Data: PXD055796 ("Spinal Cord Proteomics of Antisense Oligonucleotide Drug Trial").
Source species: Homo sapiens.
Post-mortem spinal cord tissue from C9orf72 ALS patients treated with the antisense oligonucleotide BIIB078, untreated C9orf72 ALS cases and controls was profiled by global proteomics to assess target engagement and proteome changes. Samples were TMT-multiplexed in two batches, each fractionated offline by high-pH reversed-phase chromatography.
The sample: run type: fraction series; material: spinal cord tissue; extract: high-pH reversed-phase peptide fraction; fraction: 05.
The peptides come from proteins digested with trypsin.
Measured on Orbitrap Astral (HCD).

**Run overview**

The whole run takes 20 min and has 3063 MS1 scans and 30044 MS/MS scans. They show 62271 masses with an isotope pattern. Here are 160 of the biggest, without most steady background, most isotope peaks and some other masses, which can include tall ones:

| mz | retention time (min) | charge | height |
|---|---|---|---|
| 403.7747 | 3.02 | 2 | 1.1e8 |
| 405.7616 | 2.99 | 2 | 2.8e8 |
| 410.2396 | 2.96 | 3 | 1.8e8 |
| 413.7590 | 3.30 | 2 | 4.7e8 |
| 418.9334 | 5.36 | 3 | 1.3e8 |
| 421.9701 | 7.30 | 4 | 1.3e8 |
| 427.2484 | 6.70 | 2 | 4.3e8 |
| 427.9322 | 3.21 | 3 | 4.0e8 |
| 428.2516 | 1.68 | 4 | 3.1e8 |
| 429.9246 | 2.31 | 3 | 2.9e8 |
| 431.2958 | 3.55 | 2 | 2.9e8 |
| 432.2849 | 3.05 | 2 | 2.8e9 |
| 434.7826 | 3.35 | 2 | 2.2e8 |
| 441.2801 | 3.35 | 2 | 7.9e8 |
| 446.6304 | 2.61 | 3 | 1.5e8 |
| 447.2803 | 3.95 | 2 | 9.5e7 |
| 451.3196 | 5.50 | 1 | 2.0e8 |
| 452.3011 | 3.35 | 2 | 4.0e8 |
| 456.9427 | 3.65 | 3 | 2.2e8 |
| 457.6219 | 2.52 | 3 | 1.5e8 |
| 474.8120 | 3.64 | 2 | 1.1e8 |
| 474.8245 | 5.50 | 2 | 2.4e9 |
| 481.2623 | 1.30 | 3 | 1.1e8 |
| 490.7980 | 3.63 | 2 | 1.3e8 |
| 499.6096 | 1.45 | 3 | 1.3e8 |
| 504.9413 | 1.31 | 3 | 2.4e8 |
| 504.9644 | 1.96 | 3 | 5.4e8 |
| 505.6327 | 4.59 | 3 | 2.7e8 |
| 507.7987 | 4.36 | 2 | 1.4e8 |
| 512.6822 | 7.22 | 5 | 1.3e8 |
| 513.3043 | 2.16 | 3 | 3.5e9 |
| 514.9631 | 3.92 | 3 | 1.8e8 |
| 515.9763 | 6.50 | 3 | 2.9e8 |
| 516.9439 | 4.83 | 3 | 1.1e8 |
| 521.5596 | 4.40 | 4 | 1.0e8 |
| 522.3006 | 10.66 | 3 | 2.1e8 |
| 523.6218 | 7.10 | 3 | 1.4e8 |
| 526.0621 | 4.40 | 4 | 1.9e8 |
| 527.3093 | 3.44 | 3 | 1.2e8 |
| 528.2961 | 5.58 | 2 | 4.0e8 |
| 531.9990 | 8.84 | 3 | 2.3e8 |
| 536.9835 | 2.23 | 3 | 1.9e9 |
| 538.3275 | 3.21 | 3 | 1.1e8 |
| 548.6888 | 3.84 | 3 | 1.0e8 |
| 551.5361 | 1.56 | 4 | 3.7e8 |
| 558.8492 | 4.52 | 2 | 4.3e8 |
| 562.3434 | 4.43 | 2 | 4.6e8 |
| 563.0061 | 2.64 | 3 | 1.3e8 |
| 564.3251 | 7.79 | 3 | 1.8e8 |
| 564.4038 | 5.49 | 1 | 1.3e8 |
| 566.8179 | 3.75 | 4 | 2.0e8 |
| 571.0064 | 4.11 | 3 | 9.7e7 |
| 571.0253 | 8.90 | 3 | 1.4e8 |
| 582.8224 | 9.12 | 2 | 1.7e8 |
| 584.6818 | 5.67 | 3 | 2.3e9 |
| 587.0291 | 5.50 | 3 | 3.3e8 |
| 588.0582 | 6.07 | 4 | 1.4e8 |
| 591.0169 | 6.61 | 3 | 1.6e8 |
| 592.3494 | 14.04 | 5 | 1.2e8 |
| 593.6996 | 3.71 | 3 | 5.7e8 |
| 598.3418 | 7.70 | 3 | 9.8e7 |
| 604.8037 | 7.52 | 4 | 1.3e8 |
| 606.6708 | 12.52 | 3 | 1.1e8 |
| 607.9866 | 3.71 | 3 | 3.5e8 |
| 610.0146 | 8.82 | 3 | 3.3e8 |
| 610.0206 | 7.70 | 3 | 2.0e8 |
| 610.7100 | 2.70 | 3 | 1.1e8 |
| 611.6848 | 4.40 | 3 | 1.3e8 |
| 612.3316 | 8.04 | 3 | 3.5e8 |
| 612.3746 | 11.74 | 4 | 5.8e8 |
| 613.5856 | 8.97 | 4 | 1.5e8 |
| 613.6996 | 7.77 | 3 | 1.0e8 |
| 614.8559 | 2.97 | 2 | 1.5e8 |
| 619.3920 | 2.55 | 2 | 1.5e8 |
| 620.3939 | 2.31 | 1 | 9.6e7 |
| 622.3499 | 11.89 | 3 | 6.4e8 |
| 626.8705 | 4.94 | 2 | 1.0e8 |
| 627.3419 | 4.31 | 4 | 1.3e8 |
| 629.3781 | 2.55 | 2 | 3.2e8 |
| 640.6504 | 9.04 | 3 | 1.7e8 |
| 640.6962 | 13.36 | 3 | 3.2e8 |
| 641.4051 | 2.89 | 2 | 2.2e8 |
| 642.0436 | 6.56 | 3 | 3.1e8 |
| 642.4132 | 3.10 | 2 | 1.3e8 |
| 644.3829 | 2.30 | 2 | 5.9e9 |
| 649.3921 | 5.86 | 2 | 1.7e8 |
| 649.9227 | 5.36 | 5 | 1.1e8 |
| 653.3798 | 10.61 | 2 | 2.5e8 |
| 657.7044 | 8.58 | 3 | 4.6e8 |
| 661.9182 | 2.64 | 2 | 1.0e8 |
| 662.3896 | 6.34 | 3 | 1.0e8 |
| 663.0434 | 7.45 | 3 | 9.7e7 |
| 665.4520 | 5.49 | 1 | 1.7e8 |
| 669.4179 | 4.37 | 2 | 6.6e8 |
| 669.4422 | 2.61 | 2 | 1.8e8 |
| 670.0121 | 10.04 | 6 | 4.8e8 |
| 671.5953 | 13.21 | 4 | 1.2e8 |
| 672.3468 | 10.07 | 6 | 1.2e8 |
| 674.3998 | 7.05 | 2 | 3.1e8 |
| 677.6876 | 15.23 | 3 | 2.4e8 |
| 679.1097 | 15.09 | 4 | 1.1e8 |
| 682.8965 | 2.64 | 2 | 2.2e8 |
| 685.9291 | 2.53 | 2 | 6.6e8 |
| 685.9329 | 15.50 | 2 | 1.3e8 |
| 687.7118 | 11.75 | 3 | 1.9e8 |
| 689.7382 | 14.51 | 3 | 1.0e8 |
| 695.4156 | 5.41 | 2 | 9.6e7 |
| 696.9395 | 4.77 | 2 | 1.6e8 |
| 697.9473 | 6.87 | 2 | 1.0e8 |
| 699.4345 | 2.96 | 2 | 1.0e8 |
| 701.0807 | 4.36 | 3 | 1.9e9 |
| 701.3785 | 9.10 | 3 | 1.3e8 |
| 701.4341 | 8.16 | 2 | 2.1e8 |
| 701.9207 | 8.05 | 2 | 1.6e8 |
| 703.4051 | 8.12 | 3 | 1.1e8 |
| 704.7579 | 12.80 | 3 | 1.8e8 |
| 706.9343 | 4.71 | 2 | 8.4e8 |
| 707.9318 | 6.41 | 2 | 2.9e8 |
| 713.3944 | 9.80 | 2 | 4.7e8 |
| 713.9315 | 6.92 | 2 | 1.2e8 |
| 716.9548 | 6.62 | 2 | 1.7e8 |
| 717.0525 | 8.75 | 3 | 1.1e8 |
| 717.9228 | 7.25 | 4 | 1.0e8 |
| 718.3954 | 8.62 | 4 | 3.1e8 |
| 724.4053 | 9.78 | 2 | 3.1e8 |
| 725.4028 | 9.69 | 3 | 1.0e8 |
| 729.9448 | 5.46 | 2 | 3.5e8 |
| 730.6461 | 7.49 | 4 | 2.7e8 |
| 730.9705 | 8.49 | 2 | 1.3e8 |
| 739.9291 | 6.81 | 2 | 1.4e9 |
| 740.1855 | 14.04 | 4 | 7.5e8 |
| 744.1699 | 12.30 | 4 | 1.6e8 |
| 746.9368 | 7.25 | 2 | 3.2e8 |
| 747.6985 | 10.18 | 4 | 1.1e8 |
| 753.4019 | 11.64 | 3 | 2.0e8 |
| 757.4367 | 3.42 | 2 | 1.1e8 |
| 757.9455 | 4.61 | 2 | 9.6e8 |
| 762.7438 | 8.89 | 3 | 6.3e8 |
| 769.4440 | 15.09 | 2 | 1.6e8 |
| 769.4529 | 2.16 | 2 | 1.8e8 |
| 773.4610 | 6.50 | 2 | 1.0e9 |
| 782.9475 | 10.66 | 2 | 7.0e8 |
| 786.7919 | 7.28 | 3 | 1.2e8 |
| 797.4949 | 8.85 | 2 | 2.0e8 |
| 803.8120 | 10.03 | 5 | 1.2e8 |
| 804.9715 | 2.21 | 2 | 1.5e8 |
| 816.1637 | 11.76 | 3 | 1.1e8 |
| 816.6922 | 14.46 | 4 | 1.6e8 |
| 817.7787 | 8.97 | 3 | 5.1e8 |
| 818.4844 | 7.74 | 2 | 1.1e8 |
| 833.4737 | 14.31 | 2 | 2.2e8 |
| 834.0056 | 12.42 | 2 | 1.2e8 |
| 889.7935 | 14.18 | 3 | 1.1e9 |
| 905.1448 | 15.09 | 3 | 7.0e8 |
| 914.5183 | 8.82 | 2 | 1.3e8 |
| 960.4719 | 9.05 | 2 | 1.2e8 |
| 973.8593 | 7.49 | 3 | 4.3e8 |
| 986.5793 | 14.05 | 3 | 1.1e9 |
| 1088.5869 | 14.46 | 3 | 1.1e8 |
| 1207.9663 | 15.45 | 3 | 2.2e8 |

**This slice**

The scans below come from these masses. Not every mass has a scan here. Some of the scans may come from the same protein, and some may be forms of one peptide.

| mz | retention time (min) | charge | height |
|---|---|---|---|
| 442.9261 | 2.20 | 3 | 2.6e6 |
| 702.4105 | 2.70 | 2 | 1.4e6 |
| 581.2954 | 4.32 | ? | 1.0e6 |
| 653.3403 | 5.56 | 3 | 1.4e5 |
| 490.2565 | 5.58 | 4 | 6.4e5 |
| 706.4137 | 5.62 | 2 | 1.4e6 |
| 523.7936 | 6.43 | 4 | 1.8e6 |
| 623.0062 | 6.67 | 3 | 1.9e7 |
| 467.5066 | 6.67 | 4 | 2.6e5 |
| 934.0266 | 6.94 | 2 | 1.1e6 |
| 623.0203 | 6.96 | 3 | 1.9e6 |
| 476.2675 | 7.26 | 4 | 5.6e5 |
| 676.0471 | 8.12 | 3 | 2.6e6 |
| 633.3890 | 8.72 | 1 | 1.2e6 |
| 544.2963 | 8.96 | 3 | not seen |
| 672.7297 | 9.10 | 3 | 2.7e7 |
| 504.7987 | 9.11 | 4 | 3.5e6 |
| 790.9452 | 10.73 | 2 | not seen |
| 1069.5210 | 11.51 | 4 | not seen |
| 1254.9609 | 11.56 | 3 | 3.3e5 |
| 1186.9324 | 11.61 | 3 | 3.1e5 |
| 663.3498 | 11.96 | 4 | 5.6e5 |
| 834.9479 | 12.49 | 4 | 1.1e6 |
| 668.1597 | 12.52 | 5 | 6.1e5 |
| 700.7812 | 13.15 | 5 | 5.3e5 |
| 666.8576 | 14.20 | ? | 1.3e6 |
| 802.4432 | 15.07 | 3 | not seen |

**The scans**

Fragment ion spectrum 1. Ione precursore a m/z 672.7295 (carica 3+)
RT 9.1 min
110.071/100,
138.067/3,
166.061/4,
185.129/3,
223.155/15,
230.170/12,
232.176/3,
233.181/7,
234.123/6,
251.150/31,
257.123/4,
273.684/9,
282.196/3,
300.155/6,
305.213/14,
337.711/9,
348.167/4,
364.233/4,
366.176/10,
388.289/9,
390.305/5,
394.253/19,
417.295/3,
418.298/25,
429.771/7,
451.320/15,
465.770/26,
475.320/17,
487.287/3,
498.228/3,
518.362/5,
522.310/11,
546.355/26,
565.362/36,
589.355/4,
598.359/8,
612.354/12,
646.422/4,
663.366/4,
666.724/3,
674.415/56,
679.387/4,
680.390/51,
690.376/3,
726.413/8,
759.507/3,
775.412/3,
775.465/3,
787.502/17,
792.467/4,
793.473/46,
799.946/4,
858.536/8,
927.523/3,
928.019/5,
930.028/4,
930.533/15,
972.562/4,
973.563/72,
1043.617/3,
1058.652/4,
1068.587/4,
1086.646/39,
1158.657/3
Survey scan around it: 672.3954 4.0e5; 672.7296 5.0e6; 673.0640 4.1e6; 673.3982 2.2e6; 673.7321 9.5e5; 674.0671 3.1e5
Matched peaks:
451.32: y(1)
565.36: y(2)
680.39: y(3)
793.47: y(4)
930.53: y(5)
465.77: y(5)(2+)
1043.62: y(6)
522.31: y(6)(2+)
799.95: y(12)(2+)
418.30: b(1)
475.32: b(2)
546.36: b(3)
674.42: b(4)
787.50: b(5)
858.54: b(6)
973.56: b(7)
1086.65: b(8)
612.35: b(9)(2+)
726.41: b(11)(2+)
663.37: y(3)-17
775.47: y(4)-18
390.31: a(1)
518.36: a(3)
646.42: a(4)
759.51: a(5)
1058.65: a(8)
666.72: p-18(3+)
185.13: LA internal
223.16: LH-28 internal
251.15: LH internal
257.12: GAQ internal
300.16: LAD internal
364.23: LHL internal
366.18: DLH internal
110.07: immonium H
305.21: whole tag
Best match: [TMTpro]-LGAQLADLHLDNK[TMTpro]
Estimated probability: 99%
From: Ketosamine-3-kinase (FN3KRP, Q9HA64)

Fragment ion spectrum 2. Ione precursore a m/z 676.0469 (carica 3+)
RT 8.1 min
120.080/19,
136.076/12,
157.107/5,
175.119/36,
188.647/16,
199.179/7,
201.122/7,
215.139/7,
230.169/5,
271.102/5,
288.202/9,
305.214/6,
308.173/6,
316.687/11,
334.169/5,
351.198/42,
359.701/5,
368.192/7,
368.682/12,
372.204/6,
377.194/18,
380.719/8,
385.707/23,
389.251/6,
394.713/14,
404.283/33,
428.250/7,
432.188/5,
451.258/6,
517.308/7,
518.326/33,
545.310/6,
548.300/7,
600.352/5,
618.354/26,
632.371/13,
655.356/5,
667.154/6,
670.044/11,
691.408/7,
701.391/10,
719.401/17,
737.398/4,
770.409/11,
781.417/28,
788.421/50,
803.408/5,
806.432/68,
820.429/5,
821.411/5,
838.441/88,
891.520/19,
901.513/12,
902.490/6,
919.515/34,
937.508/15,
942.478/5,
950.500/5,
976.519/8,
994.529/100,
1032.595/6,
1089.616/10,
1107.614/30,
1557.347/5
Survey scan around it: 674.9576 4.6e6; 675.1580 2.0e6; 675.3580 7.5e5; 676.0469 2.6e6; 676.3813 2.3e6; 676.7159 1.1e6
Matched peaks:
175.12: y(1)
288.20: y(2)
389.25: y(3)
517.31: y(4)
618.35: y(5)
781.42: y(6)
838.44: y(7)
937.51: y(8)
994.53: y(9)
1107.61: y(10)
404.28: b(1)
518.33: b(2)
632.37: b(3)
719.40: b(4)
806.43: b(5)
919.52: b(6)
1032.60: b(7)
1089.62: b(8)
157.11: y(1)-18
600.35: y(5)-18
820.43: y(7)-18
821.41: y(7)-17
976.52: y(9)-18
545.31: y(10)-18(2+)
803.41: y(15)-17(2+)
701.39: b(4)-18
788.42: b(5)-18
901.51: b(6)-18
902.49: b(6)-17
691.41: a(4)
891.52: a(6)
670.04: p-18(3+)
201.12: SL internal
215.14: TL internal
136.08: immonium Y
305.21: whole tag
Best match: [TMTpro]-VNNSSLIGVGYTQTLR
Estimated probability: 99%
From: Non-selective voltage-gated ion channel VDAC2 (VDAC2, P45880)

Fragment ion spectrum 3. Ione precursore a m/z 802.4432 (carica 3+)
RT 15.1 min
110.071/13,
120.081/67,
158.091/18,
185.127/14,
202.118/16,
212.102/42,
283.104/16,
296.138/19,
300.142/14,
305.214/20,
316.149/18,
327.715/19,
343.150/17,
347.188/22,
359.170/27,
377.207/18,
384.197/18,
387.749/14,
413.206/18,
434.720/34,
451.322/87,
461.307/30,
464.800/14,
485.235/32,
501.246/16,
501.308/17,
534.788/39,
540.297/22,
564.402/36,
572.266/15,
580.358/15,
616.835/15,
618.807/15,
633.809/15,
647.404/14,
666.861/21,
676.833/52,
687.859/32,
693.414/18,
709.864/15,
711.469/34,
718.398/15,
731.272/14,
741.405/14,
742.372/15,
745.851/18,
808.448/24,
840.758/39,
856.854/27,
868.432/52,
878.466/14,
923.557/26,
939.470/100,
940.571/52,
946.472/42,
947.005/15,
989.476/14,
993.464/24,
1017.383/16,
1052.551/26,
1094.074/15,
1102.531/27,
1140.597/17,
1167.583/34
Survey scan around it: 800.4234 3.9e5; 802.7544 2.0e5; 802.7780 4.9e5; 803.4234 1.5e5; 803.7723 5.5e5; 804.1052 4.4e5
Matched peaks:
451.32: y(1)
564.40: y(2)
711.47: y(3)
940.57: y(5)
868.43: b(5)
939.47: b(6)
1052.55: b(7)
1167.58: b(8)
923.56: y(5)-17
120.08: immonium F
305.21: whole tag
Best match: [TMTpro]-LYGDDALDNALQTFIK[TMTpro]
Estimated probability: 99%
From: Exportin-7 (XPO7, Q9UIA9)

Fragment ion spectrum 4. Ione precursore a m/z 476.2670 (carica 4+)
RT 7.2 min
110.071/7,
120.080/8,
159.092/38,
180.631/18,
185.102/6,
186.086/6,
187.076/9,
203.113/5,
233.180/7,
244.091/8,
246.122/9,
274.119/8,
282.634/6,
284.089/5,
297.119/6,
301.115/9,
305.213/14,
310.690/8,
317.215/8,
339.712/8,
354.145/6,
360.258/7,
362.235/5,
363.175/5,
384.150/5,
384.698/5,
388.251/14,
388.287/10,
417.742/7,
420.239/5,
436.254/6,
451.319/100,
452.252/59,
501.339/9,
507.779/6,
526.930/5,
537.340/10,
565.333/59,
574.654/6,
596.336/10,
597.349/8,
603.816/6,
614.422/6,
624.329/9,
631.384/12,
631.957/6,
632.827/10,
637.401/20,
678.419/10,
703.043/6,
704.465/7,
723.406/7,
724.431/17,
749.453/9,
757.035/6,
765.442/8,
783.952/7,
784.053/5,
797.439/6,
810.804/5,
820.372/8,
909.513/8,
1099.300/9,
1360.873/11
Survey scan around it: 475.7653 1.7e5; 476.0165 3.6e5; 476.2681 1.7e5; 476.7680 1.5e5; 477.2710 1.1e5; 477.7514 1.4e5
Matched peaks:
451.32: y(1)
637.40: y(2)
724.43: y(3)
909.51: y(5)
452.25: b(1)
565.33: b(2)
678.42: b(3)
749.45: b(4)
310.69: y(2)-17(2+)
417.74: y(4)-18(2+)
603.82: y(8)-17(2+)
501.34: b(2)-64
614.42: b(3)-64
537.34: a(2)
186.09: QG internal
244.09: DQ internal
246.12: SW-28 internal
274.12: SW internal
301.12: DQG internal
159.09: immonium W
305.21: whole tag
Best match: [TMTpro]-M[Oxidation]LLADQGQSWK[TMTpro] picked at isotope +1
Estimated probability: 99%
From: Glutathione S-transferase P (GSTP1, P09211)

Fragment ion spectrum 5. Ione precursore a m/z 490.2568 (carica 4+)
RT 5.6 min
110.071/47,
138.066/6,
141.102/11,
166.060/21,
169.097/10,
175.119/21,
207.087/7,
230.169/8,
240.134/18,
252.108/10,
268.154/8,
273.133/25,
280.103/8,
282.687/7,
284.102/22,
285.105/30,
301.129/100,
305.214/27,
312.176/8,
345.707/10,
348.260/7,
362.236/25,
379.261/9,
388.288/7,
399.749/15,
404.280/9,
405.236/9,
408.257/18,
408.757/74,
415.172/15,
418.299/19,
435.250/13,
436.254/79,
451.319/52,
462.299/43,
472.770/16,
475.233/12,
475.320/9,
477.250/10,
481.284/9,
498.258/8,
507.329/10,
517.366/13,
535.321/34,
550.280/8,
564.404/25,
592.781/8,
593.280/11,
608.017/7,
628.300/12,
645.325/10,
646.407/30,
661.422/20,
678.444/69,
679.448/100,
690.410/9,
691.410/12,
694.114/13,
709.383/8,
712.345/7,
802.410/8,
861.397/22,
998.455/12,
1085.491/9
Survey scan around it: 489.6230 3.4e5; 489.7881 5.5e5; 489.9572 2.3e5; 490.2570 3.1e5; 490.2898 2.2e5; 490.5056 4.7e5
Matched peaks:
175.12: y(1)
312.18: y(2)
498.26: y(3)
645.33: y(4)
861.40: y(6)
998.46: y(7)
1085.49: y(8)
592.78: y(9)(2+)
628.30: y(10)(2+)
712.35: y(12)(2+)
475.23: y(12)(3+)
436.25: b(1)
535.32: b(2)
408.26: a(1)
507.33: a(2)
240.13: PAA internal
110.07: immonium H
305.21: whole tag
593.28: y(9)(2+) iso1
Best match: [TMTpro]-MVPAAVSHSEFWHR
Estimated probability: 99%
From: BSD domain-containing protein 1 (BSDC1, Q9NW68)

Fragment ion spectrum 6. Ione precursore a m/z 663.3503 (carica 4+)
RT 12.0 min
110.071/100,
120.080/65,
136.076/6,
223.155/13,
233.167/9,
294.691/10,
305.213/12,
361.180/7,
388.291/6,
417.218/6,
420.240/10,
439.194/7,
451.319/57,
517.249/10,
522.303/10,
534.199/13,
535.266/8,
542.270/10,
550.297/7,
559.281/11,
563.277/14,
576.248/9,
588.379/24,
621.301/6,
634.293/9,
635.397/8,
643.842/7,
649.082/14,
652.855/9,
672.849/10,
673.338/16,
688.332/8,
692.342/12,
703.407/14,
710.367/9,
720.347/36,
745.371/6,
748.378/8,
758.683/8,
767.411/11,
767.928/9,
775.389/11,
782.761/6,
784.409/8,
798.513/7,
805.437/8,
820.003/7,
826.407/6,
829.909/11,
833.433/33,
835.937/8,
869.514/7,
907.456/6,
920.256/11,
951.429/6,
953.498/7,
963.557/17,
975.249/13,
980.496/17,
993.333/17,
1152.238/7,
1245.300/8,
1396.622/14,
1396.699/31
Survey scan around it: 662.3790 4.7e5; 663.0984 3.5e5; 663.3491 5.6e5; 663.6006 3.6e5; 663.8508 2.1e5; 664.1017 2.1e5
Matched peaks:
451.32: y(1)
588.38: y(2)
294.69: y(2)(2+)
703.41: y(3)
963.56: y(5)
652.86: y(8)(2+)
710.37: y(9)(2+)
420.24: b(1)
535.27: b(2)
720.35: b(4)
833.43: b(5)
980.50: b(6)
559.28: b(7)(2+)
673.34: b(9)(2+)
775.39: b(11)(2+)
643.84: y(8)-18(2+)
517.25: b(2)-18
805.44: a(5)
110.07: immonium H
120.08: immonium F
305.21: whole tag
Best match: [TMTpro]-DDGQLFHIDFGHFLDHK[TMTpro] picked at isotope +1
Estimated probability: 99%
From: Phosphatidylinositol 4,5-bisphosphate 3-kinase catalytic subunit alpha isoform (PIK3CA, P42336)

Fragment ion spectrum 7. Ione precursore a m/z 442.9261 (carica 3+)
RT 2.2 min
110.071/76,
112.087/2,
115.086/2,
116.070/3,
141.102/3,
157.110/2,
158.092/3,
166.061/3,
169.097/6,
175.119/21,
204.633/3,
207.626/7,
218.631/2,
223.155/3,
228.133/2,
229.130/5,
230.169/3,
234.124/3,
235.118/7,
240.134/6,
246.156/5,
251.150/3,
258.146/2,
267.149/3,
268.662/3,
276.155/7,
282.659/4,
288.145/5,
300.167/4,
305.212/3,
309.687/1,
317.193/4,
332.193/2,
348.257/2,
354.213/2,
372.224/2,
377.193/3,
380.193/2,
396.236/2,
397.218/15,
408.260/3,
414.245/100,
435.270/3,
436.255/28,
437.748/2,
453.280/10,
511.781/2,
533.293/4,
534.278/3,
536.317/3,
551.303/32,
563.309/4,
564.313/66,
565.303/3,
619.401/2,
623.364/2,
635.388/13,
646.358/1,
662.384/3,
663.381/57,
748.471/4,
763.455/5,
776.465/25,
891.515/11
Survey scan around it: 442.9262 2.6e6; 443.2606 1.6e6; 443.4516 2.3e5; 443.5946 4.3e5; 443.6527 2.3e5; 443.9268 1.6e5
Matched peaks:
175.12: y(1)
246.16: y(2)
317.19: y(3)
414.25: y(4)
207.63: y(4)(2+)
551.30: y(5)
276.16: y(5)(2+)
763.46: y(7)
891.52: y(8)
436.26: b(1)
564.31: b(2)
663.38: b(3)
776.47: b(4)
157.11: y(1)-18
158.09: y(1)-17
229.13: y(2)-17
300.17: y(3)-17
396.24: y(4)-18
397.22: y(4)-17
534.28: y(5)-17
437.75: y(8)-17(2+)
646.36: b(3)-17
408.26: a(1)
536.32: a(2)
635.39: a(3)
748.47: a(4)
141.10: PA-28 internal
169.10: PA internal
223.16: LH-28 internal
228.13: QV internal
235.12: HP internal
240.13: PAA internal
251.15: LH internal
377.19: HPAA internal
110.07: immonium H
112.09: immonium R-17
305.21: whole tag
Best match: [TMTpro]-MQVLHPAAR
Estimated probability: 99%
From: T-complex protein 1 subunit delta (CCT4, P50991)

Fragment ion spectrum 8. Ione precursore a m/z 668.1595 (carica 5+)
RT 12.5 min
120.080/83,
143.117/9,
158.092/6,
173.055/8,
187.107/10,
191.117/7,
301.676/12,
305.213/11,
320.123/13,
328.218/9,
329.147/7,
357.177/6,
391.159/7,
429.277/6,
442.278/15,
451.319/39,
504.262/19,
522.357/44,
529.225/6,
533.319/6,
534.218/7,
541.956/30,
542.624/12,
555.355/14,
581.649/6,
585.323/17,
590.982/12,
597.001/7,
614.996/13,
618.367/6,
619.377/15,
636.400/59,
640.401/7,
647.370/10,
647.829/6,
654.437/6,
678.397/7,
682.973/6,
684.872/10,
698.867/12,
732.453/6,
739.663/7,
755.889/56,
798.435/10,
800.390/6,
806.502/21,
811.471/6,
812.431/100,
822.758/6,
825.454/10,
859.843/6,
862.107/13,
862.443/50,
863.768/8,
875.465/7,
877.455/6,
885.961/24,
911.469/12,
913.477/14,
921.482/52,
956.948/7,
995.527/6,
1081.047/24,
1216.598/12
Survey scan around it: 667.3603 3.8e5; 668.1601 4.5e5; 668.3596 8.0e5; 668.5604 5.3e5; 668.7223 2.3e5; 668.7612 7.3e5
Matched peaks:
451.32: y(1)
522.36: y(2)
636.40: y(3)
806.50: y(5)
442.28: b(1)
555.36: b(2)
698.87: b(10)(2+)
755.89: b(11)(2+)
504.26: b(11)(3+)
812.43: b(12)(2+)
541.96: b(12)(3+)
885.96: b(13)(2+)
590.98: b(13)(3+)
921.48: b(14)(2+)
1081.05: b(17)(2+)
1216.60: b(20)(2+)
619.38: y(3)-17
732.45: y(4)-17
877.46: b(13)-17(2+)
173.06: GD internal
320.12: FGD internal
329.15: DGVG internal
391.16: AFGD internal
120.08: immonium F
305.21: whole tag
Best match: [TMTpro]-HLVGGERDPMNLFAFGDVDGVGINAK[TMTpro]
Estimated probability: 99%
From: NHL repeat-containing protein 2 (NHLRC2, Q8NBF2)

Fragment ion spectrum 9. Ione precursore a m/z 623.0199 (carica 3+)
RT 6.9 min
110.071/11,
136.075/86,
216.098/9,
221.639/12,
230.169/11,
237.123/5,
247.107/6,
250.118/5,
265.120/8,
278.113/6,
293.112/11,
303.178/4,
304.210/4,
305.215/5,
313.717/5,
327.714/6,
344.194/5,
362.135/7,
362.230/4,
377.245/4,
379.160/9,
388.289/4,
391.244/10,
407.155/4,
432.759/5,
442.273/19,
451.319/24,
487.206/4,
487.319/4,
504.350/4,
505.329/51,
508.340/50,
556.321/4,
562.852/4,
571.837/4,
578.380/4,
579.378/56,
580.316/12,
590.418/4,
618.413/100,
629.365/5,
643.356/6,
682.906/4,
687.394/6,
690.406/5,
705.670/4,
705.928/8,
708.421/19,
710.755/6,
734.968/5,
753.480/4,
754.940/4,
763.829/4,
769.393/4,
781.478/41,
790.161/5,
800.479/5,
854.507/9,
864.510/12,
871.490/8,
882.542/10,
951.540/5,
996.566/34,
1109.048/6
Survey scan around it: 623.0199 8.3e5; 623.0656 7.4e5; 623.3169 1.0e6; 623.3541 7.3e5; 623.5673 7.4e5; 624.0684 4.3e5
Matched peaks:
451.32: y(1)
508.34: y(2)
579.38: y(3)
708.42: y(4)
871.49: y(5)
505.33: b(2)
618.41: b(3)
781.48: b(4)
996.57: b(6)
690.41: y(4)-18
487.32: b(2)-18
864.51: b(5)-18
590.42: a(3)
753.48: a(4)
216.10: TN internal
237.12: YT-28 internal
247.11: YT-18 internal
250.12: NY-28 internal
265.12: YT internal
278.11: NY internal
293.11: YE internal
379.16: YTN internal
407.16: NYE internal
136.08: immonium Y
305.22: whole tag
Best match: [TMTpro]-SLIYTNYEAGK[TMTpro]
Estimated probability: 99%
From: Glutathione S-transferase P (GSTP1, P09211)

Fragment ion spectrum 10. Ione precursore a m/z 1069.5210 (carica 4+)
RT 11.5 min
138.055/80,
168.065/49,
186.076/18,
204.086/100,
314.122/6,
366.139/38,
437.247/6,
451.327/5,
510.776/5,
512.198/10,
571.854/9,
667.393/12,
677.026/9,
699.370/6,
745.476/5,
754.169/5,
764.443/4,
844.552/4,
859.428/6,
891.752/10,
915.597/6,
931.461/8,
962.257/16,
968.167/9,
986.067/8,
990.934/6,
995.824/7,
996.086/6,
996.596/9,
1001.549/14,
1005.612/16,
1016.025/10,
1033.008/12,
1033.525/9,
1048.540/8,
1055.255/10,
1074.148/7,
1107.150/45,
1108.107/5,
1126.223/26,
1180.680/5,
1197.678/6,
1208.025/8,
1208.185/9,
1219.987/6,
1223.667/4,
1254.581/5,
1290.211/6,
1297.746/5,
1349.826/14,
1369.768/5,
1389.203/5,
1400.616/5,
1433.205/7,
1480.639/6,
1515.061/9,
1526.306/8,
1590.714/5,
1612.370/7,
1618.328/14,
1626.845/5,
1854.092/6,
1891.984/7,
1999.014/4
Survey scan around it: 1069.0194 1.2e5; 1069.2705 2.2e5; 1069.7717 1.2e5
Matched peaks: -
Best match: no confident match

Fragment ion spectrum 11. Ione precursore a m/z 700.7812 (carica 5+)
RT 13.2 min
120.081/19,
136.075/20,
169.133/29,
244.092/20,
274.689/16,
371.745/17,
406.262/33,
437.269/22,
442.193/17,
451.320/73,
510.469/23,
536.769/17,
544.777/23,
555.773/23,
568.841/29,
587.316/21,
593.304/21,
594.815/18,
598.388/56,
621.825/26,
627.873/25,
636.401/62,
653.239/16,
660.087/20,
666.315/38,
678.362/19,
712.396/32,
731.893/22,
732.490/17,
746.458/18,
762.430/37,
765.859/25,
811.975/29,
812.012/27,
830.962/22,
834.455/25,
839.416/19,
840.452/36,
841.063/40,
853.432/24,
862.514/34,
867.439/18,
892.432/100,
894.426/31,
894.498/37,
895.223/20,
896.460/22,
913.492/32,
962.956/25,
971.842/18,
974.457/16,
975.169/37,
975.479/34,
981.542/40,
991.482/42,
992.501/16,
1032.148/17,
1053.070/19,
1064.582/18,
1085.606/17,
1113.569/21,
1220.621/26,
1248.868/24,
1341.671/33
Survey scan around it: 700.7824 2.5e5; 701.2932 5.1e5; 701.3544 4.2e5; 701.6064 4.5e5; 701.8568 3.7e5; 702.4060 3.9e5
Matched peaks:
666.32: y(5)
894.43: y(7)
991.48: y(8)
712.40: y(9)(2+)
840.45: y(20)(3+)
636.40: b(3)
974.46: y(8)-17
746.46: b(4)-18
120.08: immonium F
Best match: [TMTpro]-FAIQTDPNSNDGLVTVVK[TMTpro]PIDFETNR picked at isotope +1
Estimated probability: 60%
Lower-ranked matches: none of these (prob. 40%)
From: Cadherin-2 (CDH2, P19022), if the peptide is right

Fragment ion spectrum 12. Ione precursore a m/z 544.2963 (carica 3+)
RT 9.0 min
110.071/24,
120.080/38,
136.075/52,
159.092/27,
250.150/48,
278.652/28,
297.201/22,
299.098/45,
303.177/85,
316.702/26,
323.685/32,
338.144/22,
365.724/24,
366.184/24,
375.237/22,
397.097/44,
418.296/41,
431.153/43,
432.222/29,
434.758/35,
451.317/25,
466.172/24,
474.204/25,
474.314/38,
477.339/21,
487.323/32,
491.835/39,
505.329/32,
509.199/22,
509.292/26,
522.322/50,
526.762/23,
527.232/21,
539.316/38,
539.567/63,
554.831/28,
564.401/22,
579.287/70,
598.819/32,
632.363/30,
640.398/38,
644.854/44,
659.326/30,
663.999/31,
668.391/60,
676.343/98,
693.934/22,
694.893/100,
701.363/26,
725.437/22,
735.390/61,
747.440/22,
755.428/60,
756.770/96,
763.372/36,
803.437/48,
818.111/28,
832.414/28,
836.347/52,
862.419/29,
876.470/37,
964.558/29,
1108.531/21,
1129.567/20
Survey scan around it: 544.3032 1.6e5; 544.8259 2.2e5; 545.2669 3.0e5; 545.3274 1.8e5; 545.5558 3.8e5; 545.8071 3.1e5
Matched peaks:
303.18: y(2)
432.22: y(3)
579.29: y(4)
676.34: y(5)
763.37: y(6)
876.47: y(7)
418.30: b(1)
505.33: b(2)
668.39: b(3)
755.43: b(4)
659.33: y(5)-17
1108.53: y(9)-18
487.32: b(2)-18
477.34: a(2)
640.40: a(3)
120.08: immonium F
136.08: immonium Y
Best match: [TMTpro]-ISYSLSPFEQR
Estimated probability: 99%
From: Cytochrome b-c1 complex subunit 8 (UQCRQ, O14949)

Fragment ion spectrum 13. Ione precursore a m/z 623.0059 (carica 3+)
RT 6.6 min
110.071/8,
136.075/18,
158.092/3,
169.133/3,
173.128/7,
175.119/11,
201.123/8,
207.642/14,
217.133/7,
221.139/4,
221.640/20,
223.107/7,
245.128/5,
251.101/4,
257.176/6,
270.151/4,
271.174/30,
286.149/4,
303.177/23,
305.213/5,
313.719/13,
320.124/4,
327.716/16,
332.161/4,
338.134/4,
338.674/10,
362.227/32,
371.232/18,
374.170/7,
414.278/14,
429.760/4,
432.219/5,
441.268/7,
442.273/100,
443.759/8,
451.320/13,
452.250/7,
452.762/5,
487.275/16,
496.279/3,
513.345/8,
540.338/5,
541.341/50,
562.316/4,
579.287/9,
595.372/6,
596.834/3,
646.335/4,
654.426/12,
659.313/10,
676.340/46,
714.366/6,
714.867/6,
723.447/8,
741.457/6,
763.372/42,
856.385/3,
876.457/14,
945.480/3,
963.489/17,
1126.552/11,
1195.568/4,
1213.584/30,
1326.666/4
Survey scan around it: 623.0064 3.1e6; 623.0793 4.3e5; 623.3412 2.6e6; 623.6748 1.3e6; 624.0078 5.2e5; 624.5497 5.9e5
Relative to scan 12, the neutral mass is about 236.13 Da heavier. Shared peaks include that scan's y(2), y(3), y(4), y(5), y(6) and y(7). Shifted by that mass: that scan's b(1) to 654.43 (b(3) here), b(2) to 741.46 (b(4) here).
Matched peaks:
175.12: y(1)
303.18: y(2)
432.22: y(3)
579.29: y(4)
676.34: y(5)
338.67: y(5)(2+)
763.37: y(6)
876.46: y(7)
963.49: y(8)
1126.55: y(9)
1213.58: y(10)
1326.67: y(11)
442.27: b(1)
221.64: b(1)(2+)
541.34: b(2)
271.17: b(2)(2+)
654.43: b(3)
327.72: b(3)(2+)
741.46: b(4)
371.23: b(4)(2+)
452.76: b(5)(2+)
496.28: b(6)(2+)
158.09: y(1)-17
286.15: y(2)-17
659.31: y(5)-17
945.48: y(8)-18
1195.57: y(10)-18
723.45: b(4)-18
362.23: b(4)-18(2+)
443.76: b(5)-18(2+)
487.28: b(6)-18(2+)
414.28: a(1)
513.35: a(2)
173.13: IS-28 internal
201.12: IS internal
217.13: PF-28 internal
223.11: SY-28 internal
245.13: PF internal
251.10: SY internal
320.12: SYS-18 internal
332.16: SPF internal
338.13: SYS internal
374.17: PFE internal
110.07: immonium H
136.08: immonium Y
305.21: whole tag
Best match: [TMTpro]-HVISYSLSPFEQR
Estimated probability: 99%
From: Cytochrome b-c1 complex subunit 8 (UQCRQ, O14949)

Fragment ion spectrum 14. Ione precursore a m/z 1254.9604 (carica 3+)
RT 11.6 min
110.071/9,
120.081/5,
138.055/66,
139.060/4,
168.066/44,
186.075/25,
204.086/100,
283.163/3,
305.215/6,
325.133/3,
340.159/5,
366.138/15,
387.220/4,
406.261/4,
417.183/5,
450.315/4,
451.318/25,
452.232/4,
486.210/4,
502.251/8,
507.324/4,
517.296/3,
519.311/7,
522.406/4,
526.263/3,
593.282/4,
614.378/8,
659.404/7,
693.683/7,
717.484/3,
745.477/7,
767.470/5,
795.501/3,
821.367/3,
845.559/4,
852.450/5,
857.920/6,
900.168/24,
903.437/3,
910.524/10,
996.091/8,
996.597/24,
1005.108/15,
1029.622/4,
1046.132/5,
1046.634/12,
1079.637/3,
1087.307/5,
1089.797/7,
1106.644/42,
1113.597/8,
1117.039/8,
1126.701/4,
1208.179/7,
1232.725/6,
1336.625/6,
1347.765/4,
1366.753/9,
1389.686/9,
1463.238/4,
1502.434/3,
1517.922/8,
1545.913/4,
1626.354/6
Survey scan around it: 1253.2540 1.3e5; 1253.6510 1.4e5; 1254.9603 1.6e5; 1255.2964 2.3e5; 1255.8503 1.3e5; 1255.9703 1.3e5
Matched peaks:
451.32: y(1)
519.31: b(2)
745.48: b(4)
1029.62: b(7)
614.38: b(3)-18
717.48: a(4)
138.06: HexNAc fragment
168.07: HexNAc-2H2O
186.08: HexNAc-H2O
204.09: HexNAc
366.14: HexHexNAc
1005.11: Y0(2+)
1106.64: Y1(2+)
1208.18: Y2(2+)
305.22: whole tag
Best match: [TMTpro]-VDIIVANLTVTDK[TMTpro], glycosylated (about 1753 Da of glycan, composition uncertain), taking the precursor as the M+1 isotope peak
Estimated probability: 90%
From: Cadherin-2 (CDH2, P19022)

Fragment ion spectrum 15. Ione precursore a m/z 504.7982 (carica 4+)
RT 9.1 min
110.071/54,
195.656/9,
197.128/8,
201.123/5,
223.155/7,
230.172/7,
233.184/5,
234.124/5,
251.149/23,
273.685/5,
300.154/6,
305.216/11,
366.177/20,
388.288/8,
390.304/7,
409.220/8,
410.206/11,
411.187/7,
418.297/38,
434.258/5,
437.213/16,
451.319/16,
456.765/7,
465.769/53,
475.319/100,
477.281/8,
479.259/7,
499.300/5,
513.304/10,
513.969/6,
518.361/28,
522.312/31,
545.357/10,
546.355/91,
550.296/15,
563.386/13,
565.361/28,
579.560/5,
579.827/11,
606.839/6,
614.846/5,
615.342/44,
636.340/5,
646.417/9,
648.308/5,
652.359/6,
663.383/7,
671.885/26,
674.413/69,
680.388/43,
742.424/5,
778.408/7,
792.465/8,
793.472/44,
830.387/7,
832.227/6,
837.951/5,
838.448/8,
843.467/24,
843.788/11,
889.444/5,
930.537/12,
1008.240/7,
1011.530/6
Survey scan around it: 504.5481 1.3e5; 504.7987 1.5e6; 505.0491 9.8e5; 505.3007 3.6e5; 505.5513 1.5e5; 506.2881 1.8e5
Same neutral mass as scan 1, at another charge and at about the same time. The peaks in common include that scan's b(4), y(1), y(2), y(3), y(4), y(5), y(5)(2+) and y(6)(2+).
Matched peaks:
451.32: y(1)
565.36: y(2)
680.39: y(3)
793.47: y(4)
930.54: y(5)
465.77: y(5)(2+)
522.31: y(6)(2+)
579.83: y(7)(2+)
615.34: y(8)(2+)
671.89: y(9)(2+)
418.30: b(1)
475.32: b(2)
546.36: b(3)
674.41: b(4)
456.77: y(5)-18(2+)
513.30: y(6)-18(2+)
390.30: a(1)
518.36: a(3)
646.42: a(4)
223.16: LH-28 internal
251.15: LH internal
300.15: LAD internal
366.18: DLH internal
437.21: ADLH internal
479.26: DLHL internal
110.07: immonium H
305.22: whole tag
Best match: [TMTpro]-LGAQLADLHLDNK[TMTpro]
Estimated probability: 99%
From: Ketosamine-3-kinase (FN3KRP, Q9HA64)

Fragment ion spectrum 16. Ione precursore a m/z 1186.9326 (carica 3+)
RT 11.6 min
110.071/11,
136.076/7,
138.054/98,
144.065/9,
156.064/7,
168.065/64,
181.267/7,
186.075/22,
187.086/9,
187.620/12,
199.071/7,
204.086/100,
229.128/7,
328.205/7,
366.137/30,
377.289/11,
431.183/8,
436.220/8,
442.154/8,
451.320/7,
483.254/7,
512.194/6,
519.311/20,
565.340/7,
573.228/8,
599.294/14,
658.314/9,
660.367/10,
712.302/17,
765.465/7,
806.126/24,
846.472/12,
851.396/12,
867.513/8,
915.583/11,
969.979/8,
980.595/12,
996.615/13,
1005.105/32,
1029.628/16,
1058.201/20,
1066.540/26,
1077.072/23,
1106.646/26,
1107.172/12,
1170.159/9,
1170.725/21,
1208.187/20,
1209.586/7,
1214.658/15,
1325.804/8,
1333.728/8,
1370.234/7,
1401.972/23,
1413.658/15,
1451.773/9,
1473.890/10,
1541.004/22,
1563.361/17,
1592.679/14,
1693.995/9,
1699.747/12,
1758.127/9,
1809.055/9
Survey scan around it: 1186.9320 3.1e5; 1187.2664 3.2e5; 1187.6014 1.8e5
Matched peaks:
451.32: y(1)
867.51: y(5)
980.60: y(6)
519.31: b(2)
915.58: b(6)
1029.63: b(7)
1473.89: y(11)-17
1325.80: b(10)-17
138.05: HexNAc fragment
144.07: HexNAc fragment
168.07: HexNAc-2H2O
186.08: HexNAc-H2O
204.09: HexNAc
366.14: HexHexNAc
512.19: HexHexNAcFuc
1005.11: Y0(2+)
1106.65: Y1(2+)
1208.19: Y2(2+)
1370.23: Y4(2+)
Best match: [TMTpro]-VDIIVANLTVTDK[TMTpro], glycosylated (about 1550 Da of glycan, composition uncertain)
Estimated probability: 90%
From: Cadherin-2 (CDH2, P19022)

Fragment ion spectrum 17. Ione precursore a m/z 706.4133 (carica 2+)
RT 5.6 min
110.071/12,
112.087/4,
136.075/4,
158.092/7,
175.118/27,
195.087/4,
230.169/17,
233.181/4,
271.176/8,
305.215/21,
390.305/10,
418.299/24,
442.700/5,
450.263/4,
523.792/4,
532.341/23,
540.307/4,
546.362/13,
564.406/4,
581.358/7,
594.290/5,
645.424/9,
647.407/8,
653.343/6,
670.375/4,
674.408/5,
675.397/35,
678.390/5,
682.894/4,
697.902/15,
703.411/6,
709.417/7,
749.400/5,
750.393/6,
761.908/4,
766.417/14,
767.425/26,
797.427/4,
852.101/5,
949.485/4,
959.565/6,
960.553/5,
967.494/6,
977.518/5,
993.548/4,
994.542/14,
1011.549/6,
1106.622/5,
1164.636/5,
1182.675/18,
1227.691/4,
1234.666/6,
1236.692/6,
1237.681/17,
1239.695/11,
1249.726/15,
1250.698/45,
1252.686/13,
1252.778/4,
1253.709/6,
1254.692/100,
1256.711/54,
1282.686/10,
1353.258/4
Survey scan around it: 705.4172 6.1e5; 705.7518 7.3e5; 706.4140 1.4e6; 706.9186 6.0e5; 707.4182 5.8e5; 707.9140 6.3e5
Matched peaks:
175.12: y(1)
703.41: y(6)
994.54: y(8)
418.30: b(1)
581.36: b(2)
709.42: b(3)
1011.55: b(6)
158.09: y(1)-17
271.18: y(2)-17
977.52: y(8)-17
993.55: b(6)-18
1106.62: b(7)-18
390.31: a(1)
697.90: p-17(2+)
112.09: immonium R-17
136.08: immonium Y
305.22: whole tag
Best match: [TMTpro]-LYQSNTILR
Estimated probability: 98%
From: Glutathione S-transferase P (GSTP1, P09211)

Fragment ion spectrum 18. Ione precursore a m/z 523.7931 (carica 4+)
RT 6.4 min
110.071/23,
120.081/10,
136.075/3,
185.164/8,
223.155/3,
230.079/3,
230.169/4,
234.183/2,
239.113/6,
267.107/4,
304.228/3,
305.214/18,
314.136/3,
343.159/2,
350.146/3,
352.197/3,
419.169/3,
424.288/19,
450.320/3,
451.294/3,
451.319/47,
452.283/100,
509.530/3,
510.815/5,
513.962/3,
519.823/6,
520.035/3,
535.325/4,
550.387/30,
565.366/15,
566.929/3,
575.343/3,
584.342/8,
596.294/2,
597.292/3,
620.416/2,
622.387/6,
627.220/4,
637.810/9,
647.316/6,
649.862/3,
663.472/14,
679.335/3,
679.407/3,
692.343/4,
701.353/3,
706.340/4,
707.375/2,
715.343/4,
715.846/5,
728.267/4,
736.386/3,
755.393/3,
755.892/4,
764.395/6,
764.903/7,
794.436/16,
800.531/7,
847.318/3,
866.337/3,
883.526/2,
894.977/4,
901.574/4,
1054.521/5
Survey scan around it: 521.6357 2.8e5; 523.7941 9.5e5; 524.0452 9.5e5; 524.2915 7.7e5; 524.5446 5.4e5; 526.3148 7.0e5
Matched peaks:
451.32: y(1)
550.39: y(2)
663.47: y(3)
800.53: y(4)
901.57: y(5)
451.29: y(5)(2+)
519.82: y(6)(2+)
584.34: y(7)(2+)
649.86: y(8)(2+)
707.38: y(9)(2+)
764.40: y(11)(2+)
452.28: b(1)
565.37: b(2)
622.39: b(3)
679.41: b(4)
794.44: b(5)
1054.52: b(7)
596.29: b(8)(2+)
715.34: b(10)(2+)
510.82: y(6)-18(2+)
575.34: y(7)-18(2+)
755.39: y(11)-18(2+)
755.89: y(11)-17(2+)
637.81: b(9)-18(2+)
706.34: b(10)-18(2+)
424.29: a(1)
230.08: GGD internal
239.11: HT internal
267.11: EH internal
343.16: LGGD internal
352.20: THL internal
110.07: immonium H
120.08: immonium F
305.21: whole tag
715.85: b(10)(2+) iso1
764.90: y(11)(2+) iso1
Best match: [TMTpro]-FLGGDMEHTHLVK[TMTpro]
Estimated probability: 99%
From: Protein Red (IK, Q13123)

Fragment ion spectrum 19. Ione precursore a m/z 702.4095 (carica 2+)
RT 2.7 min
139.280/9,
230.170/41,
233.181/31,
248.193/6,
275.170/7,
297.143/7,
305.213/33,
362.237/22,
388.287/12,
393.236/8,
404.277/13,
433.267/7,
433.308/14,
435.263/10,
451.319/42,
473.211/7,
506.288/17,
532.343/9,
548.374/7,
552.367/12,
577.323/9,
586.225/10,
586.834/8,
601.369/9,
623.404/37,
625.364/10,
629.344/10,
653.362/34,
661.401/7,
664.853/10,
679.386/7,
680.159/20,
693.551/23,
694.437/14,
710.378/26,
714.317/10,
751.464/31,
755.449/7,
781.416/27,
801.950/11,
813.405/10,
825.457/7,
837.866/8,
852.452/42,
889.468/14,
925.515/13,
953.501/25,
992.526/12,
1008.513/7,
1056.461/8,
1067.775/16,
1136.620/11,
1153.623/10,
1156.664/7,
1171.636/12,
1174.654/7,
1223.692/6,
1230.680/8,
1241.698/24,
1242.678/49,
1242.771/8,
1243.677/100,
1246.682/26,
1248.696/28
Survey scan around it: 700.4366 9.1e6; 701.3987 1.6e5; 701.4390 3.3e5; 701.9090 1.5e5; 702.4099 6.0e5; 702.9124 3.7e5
Matched peaks:
451.32: y(1)
552.37: y(2)
623.40: y(3)
694.44: y(4)
751.46: y(5)
362.24: b(1)
506.29: b(3)
653.36: b(4)
710.38: b(5)
781.42: b(6)
852.45: b(7)
953.50: b(8)
433.31: y(1)-18
625.36: a(4)
305.21: whole tag
Best match: [TMTpro]-GSGFGAATK[TMTpro]
Estimated probability: 99%
From: Inactive ADP-ribosyltransferase ARH2 (ADPRHL1, Q8NDY3)

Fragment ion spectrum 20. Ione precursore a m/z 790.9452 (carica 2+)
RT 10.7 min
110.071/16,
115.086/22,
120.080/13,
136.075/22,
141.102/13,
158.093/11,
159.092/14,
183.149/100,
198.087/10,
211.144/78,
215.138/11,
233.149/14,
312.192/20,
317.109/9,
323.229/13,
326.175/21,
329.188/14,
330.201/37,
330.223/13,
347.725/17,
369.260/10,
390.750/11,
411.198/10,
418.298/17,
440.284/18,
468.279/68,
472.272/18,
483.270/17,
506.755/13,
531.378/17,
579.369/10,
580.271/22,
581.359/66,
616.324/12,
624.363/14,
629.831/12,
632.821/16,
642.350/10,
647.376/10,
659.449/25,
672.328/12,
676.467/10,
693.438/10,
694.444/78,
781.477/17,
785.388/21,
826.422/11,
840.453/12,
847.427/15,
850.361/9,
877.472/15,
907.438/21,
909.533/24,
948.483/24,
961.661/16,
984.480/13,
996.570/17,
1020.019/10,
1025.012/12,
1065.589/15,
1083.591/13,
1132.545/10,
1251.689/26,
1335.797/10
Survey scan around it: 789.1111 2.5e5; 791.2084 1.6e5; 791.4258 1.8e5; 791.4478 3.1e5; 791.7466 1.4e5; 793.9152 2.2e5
Matched peaks:
233.15: y(2)
330.20: y(3)
468.28: b(1)
581.36: b(2)
694.44: b(3)
781.48: b(4)
909.53: b(5)
996.57: b(6)
1083.59: b(7)
1251.69: b(9)
215.14: y(2)-18
312.19: y(3)-18
1065.59: b(7)-18
440.28: a(1)
136.08: immonium Y
Best match: [TMTpro]-YLLSQSSPAPLT
Estimated probability: 99%
From: Twinfilin-1 (TWF1, Q12792)

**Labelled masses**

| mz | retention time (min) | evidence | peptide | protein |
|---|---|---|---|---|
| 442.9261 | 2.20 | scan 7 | [TMTpro]-MQVLHPAAR | CCT4 |
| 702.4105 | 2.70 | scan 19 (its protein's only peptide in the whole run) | [TMTpro]-GSGFGAATK[TMTpro] | ADPRHL1 (rests on one peptide) |
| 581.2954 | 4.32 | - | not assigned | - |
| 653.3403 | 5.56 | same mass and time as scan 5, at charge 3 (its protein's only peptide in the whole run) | [TMTpro]-MVPAAVSHSEFWHR | BSDC1 (rests on one peptide) |
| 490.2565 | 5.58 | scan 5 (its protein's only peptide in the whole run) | [TMTpro]-MVPAAVSHSEFWHR | BSDC1 (rests on one peptide) |
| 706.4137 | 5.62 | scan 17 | [TMTpro]-LYQSNTILR | GSTP1 |
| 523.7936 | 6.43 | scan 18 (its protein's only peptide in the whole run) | [TMTpro]-FLGGDMEHTHLVK[TMTpro] | IK (rests on one peptide) |
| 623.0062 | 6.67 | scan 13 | [TMTpro]-HVISYSLSPFEQR | UQCRQ |
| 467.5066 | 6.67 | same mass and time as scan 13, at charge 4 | [TMTpro]-HVISYSLSPFEQR | UQCRQ |
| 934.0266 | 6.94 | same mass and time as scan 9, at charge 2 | [TMTpro]-SLIYTNYEAGK[TMTpro] | GSTP1 |
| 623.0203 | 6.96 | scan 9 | [TMTpro]-SLIYTNYEAGK[TMTpro] | GSTP1 |
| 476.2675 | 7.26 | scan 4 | [TMTpro]-M[Oxidation]LLADQGQSWK[TMTpro] picked at isotope +1 | GSTP1 |
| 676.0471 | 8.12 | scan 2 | [TMTpro]-VNNSSLIGVGYTQTLR | VDAC2 |
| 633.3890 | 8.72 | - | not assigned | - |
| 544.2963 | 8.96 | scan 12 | [TMTpro]-ISYSLSPFEQR | UQCRQ |
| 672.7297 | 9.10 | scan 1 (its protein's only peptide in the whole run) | [TMTpro]-LGAQLADLHLDNK[TMTpro] | FN3KRP (rests on one peptide) |
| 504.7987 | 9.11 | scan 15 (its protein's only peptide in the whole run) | [TMTpro]-LGAQLADLHLDNK[TMTpro] | FN3KRP (rests on one peptide) |
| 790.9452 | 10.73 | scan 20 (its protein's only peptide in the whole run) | [TMTpro]-YLLSQSSPAPLT | TWF1 (rests on one peptide) |
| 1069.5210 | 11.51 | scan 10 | not assigned | - |
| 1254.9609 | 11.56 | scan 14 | [TMTpro]-VDIIVANLTVTDK[TMTpro], glycosylated (about 1753 Da of glycan, composition uncertain), taking the precursor as the M+1 isotope peak | CDH2 |
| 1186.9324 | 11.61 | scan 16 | [TMTpro]-VDIIVANLTVTDK[TMTpro] with an N-glycan of about 1550 Da, composition not settled | CDH2 |
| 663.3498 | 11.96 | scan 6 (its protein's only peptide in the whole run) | [TMTpro]-DDGQLFHIDFGHFLDHK[TMTpro] picked at isotope +1 | PIK3CA (rests on one peptide) |
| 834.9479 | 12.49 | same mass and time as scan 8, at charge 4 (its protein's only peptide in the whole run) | [TMTpro]-HLVGGERDPMNLFAFGDVDGVGINAK[TMTpro] | NHLRC2 (rests on one peptide) |
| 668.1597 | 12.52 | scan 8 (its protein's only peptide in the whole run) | [TMTpro]-HLVGGERDPMNLFAFGDVDGVGINAK[TMTpro] | NHLRC2 (rests on one peptide) |
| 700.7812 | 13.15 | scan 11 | [TMTpro]-FAIQTDPNSNDGLVTVVK[TMTpro]PIDFETNR picked at isotope +1 (uncertain) | CDH2, if the peptide is right |
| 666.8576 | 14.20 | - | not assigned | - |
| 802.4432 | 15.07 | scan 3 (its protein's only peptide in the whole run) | [TMTpro]-LYGDDALDNALQTFIK[TMTpro] | XPO7 (rests on one peptide) |

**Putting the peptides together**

- Scans 4, 9 and 17: 3 peptides of Glutathione S-transferase P (GSTP1, P09211). These scans cover residues 20-30, 63-71 and 106-116 of its 210 residues.
- Scans 12 and 13: 2 peptides of Cytochrome b-c1 complex subunit 8 (UQCRQ, O14949). These scans cover residues 13-25 of its 82 residues.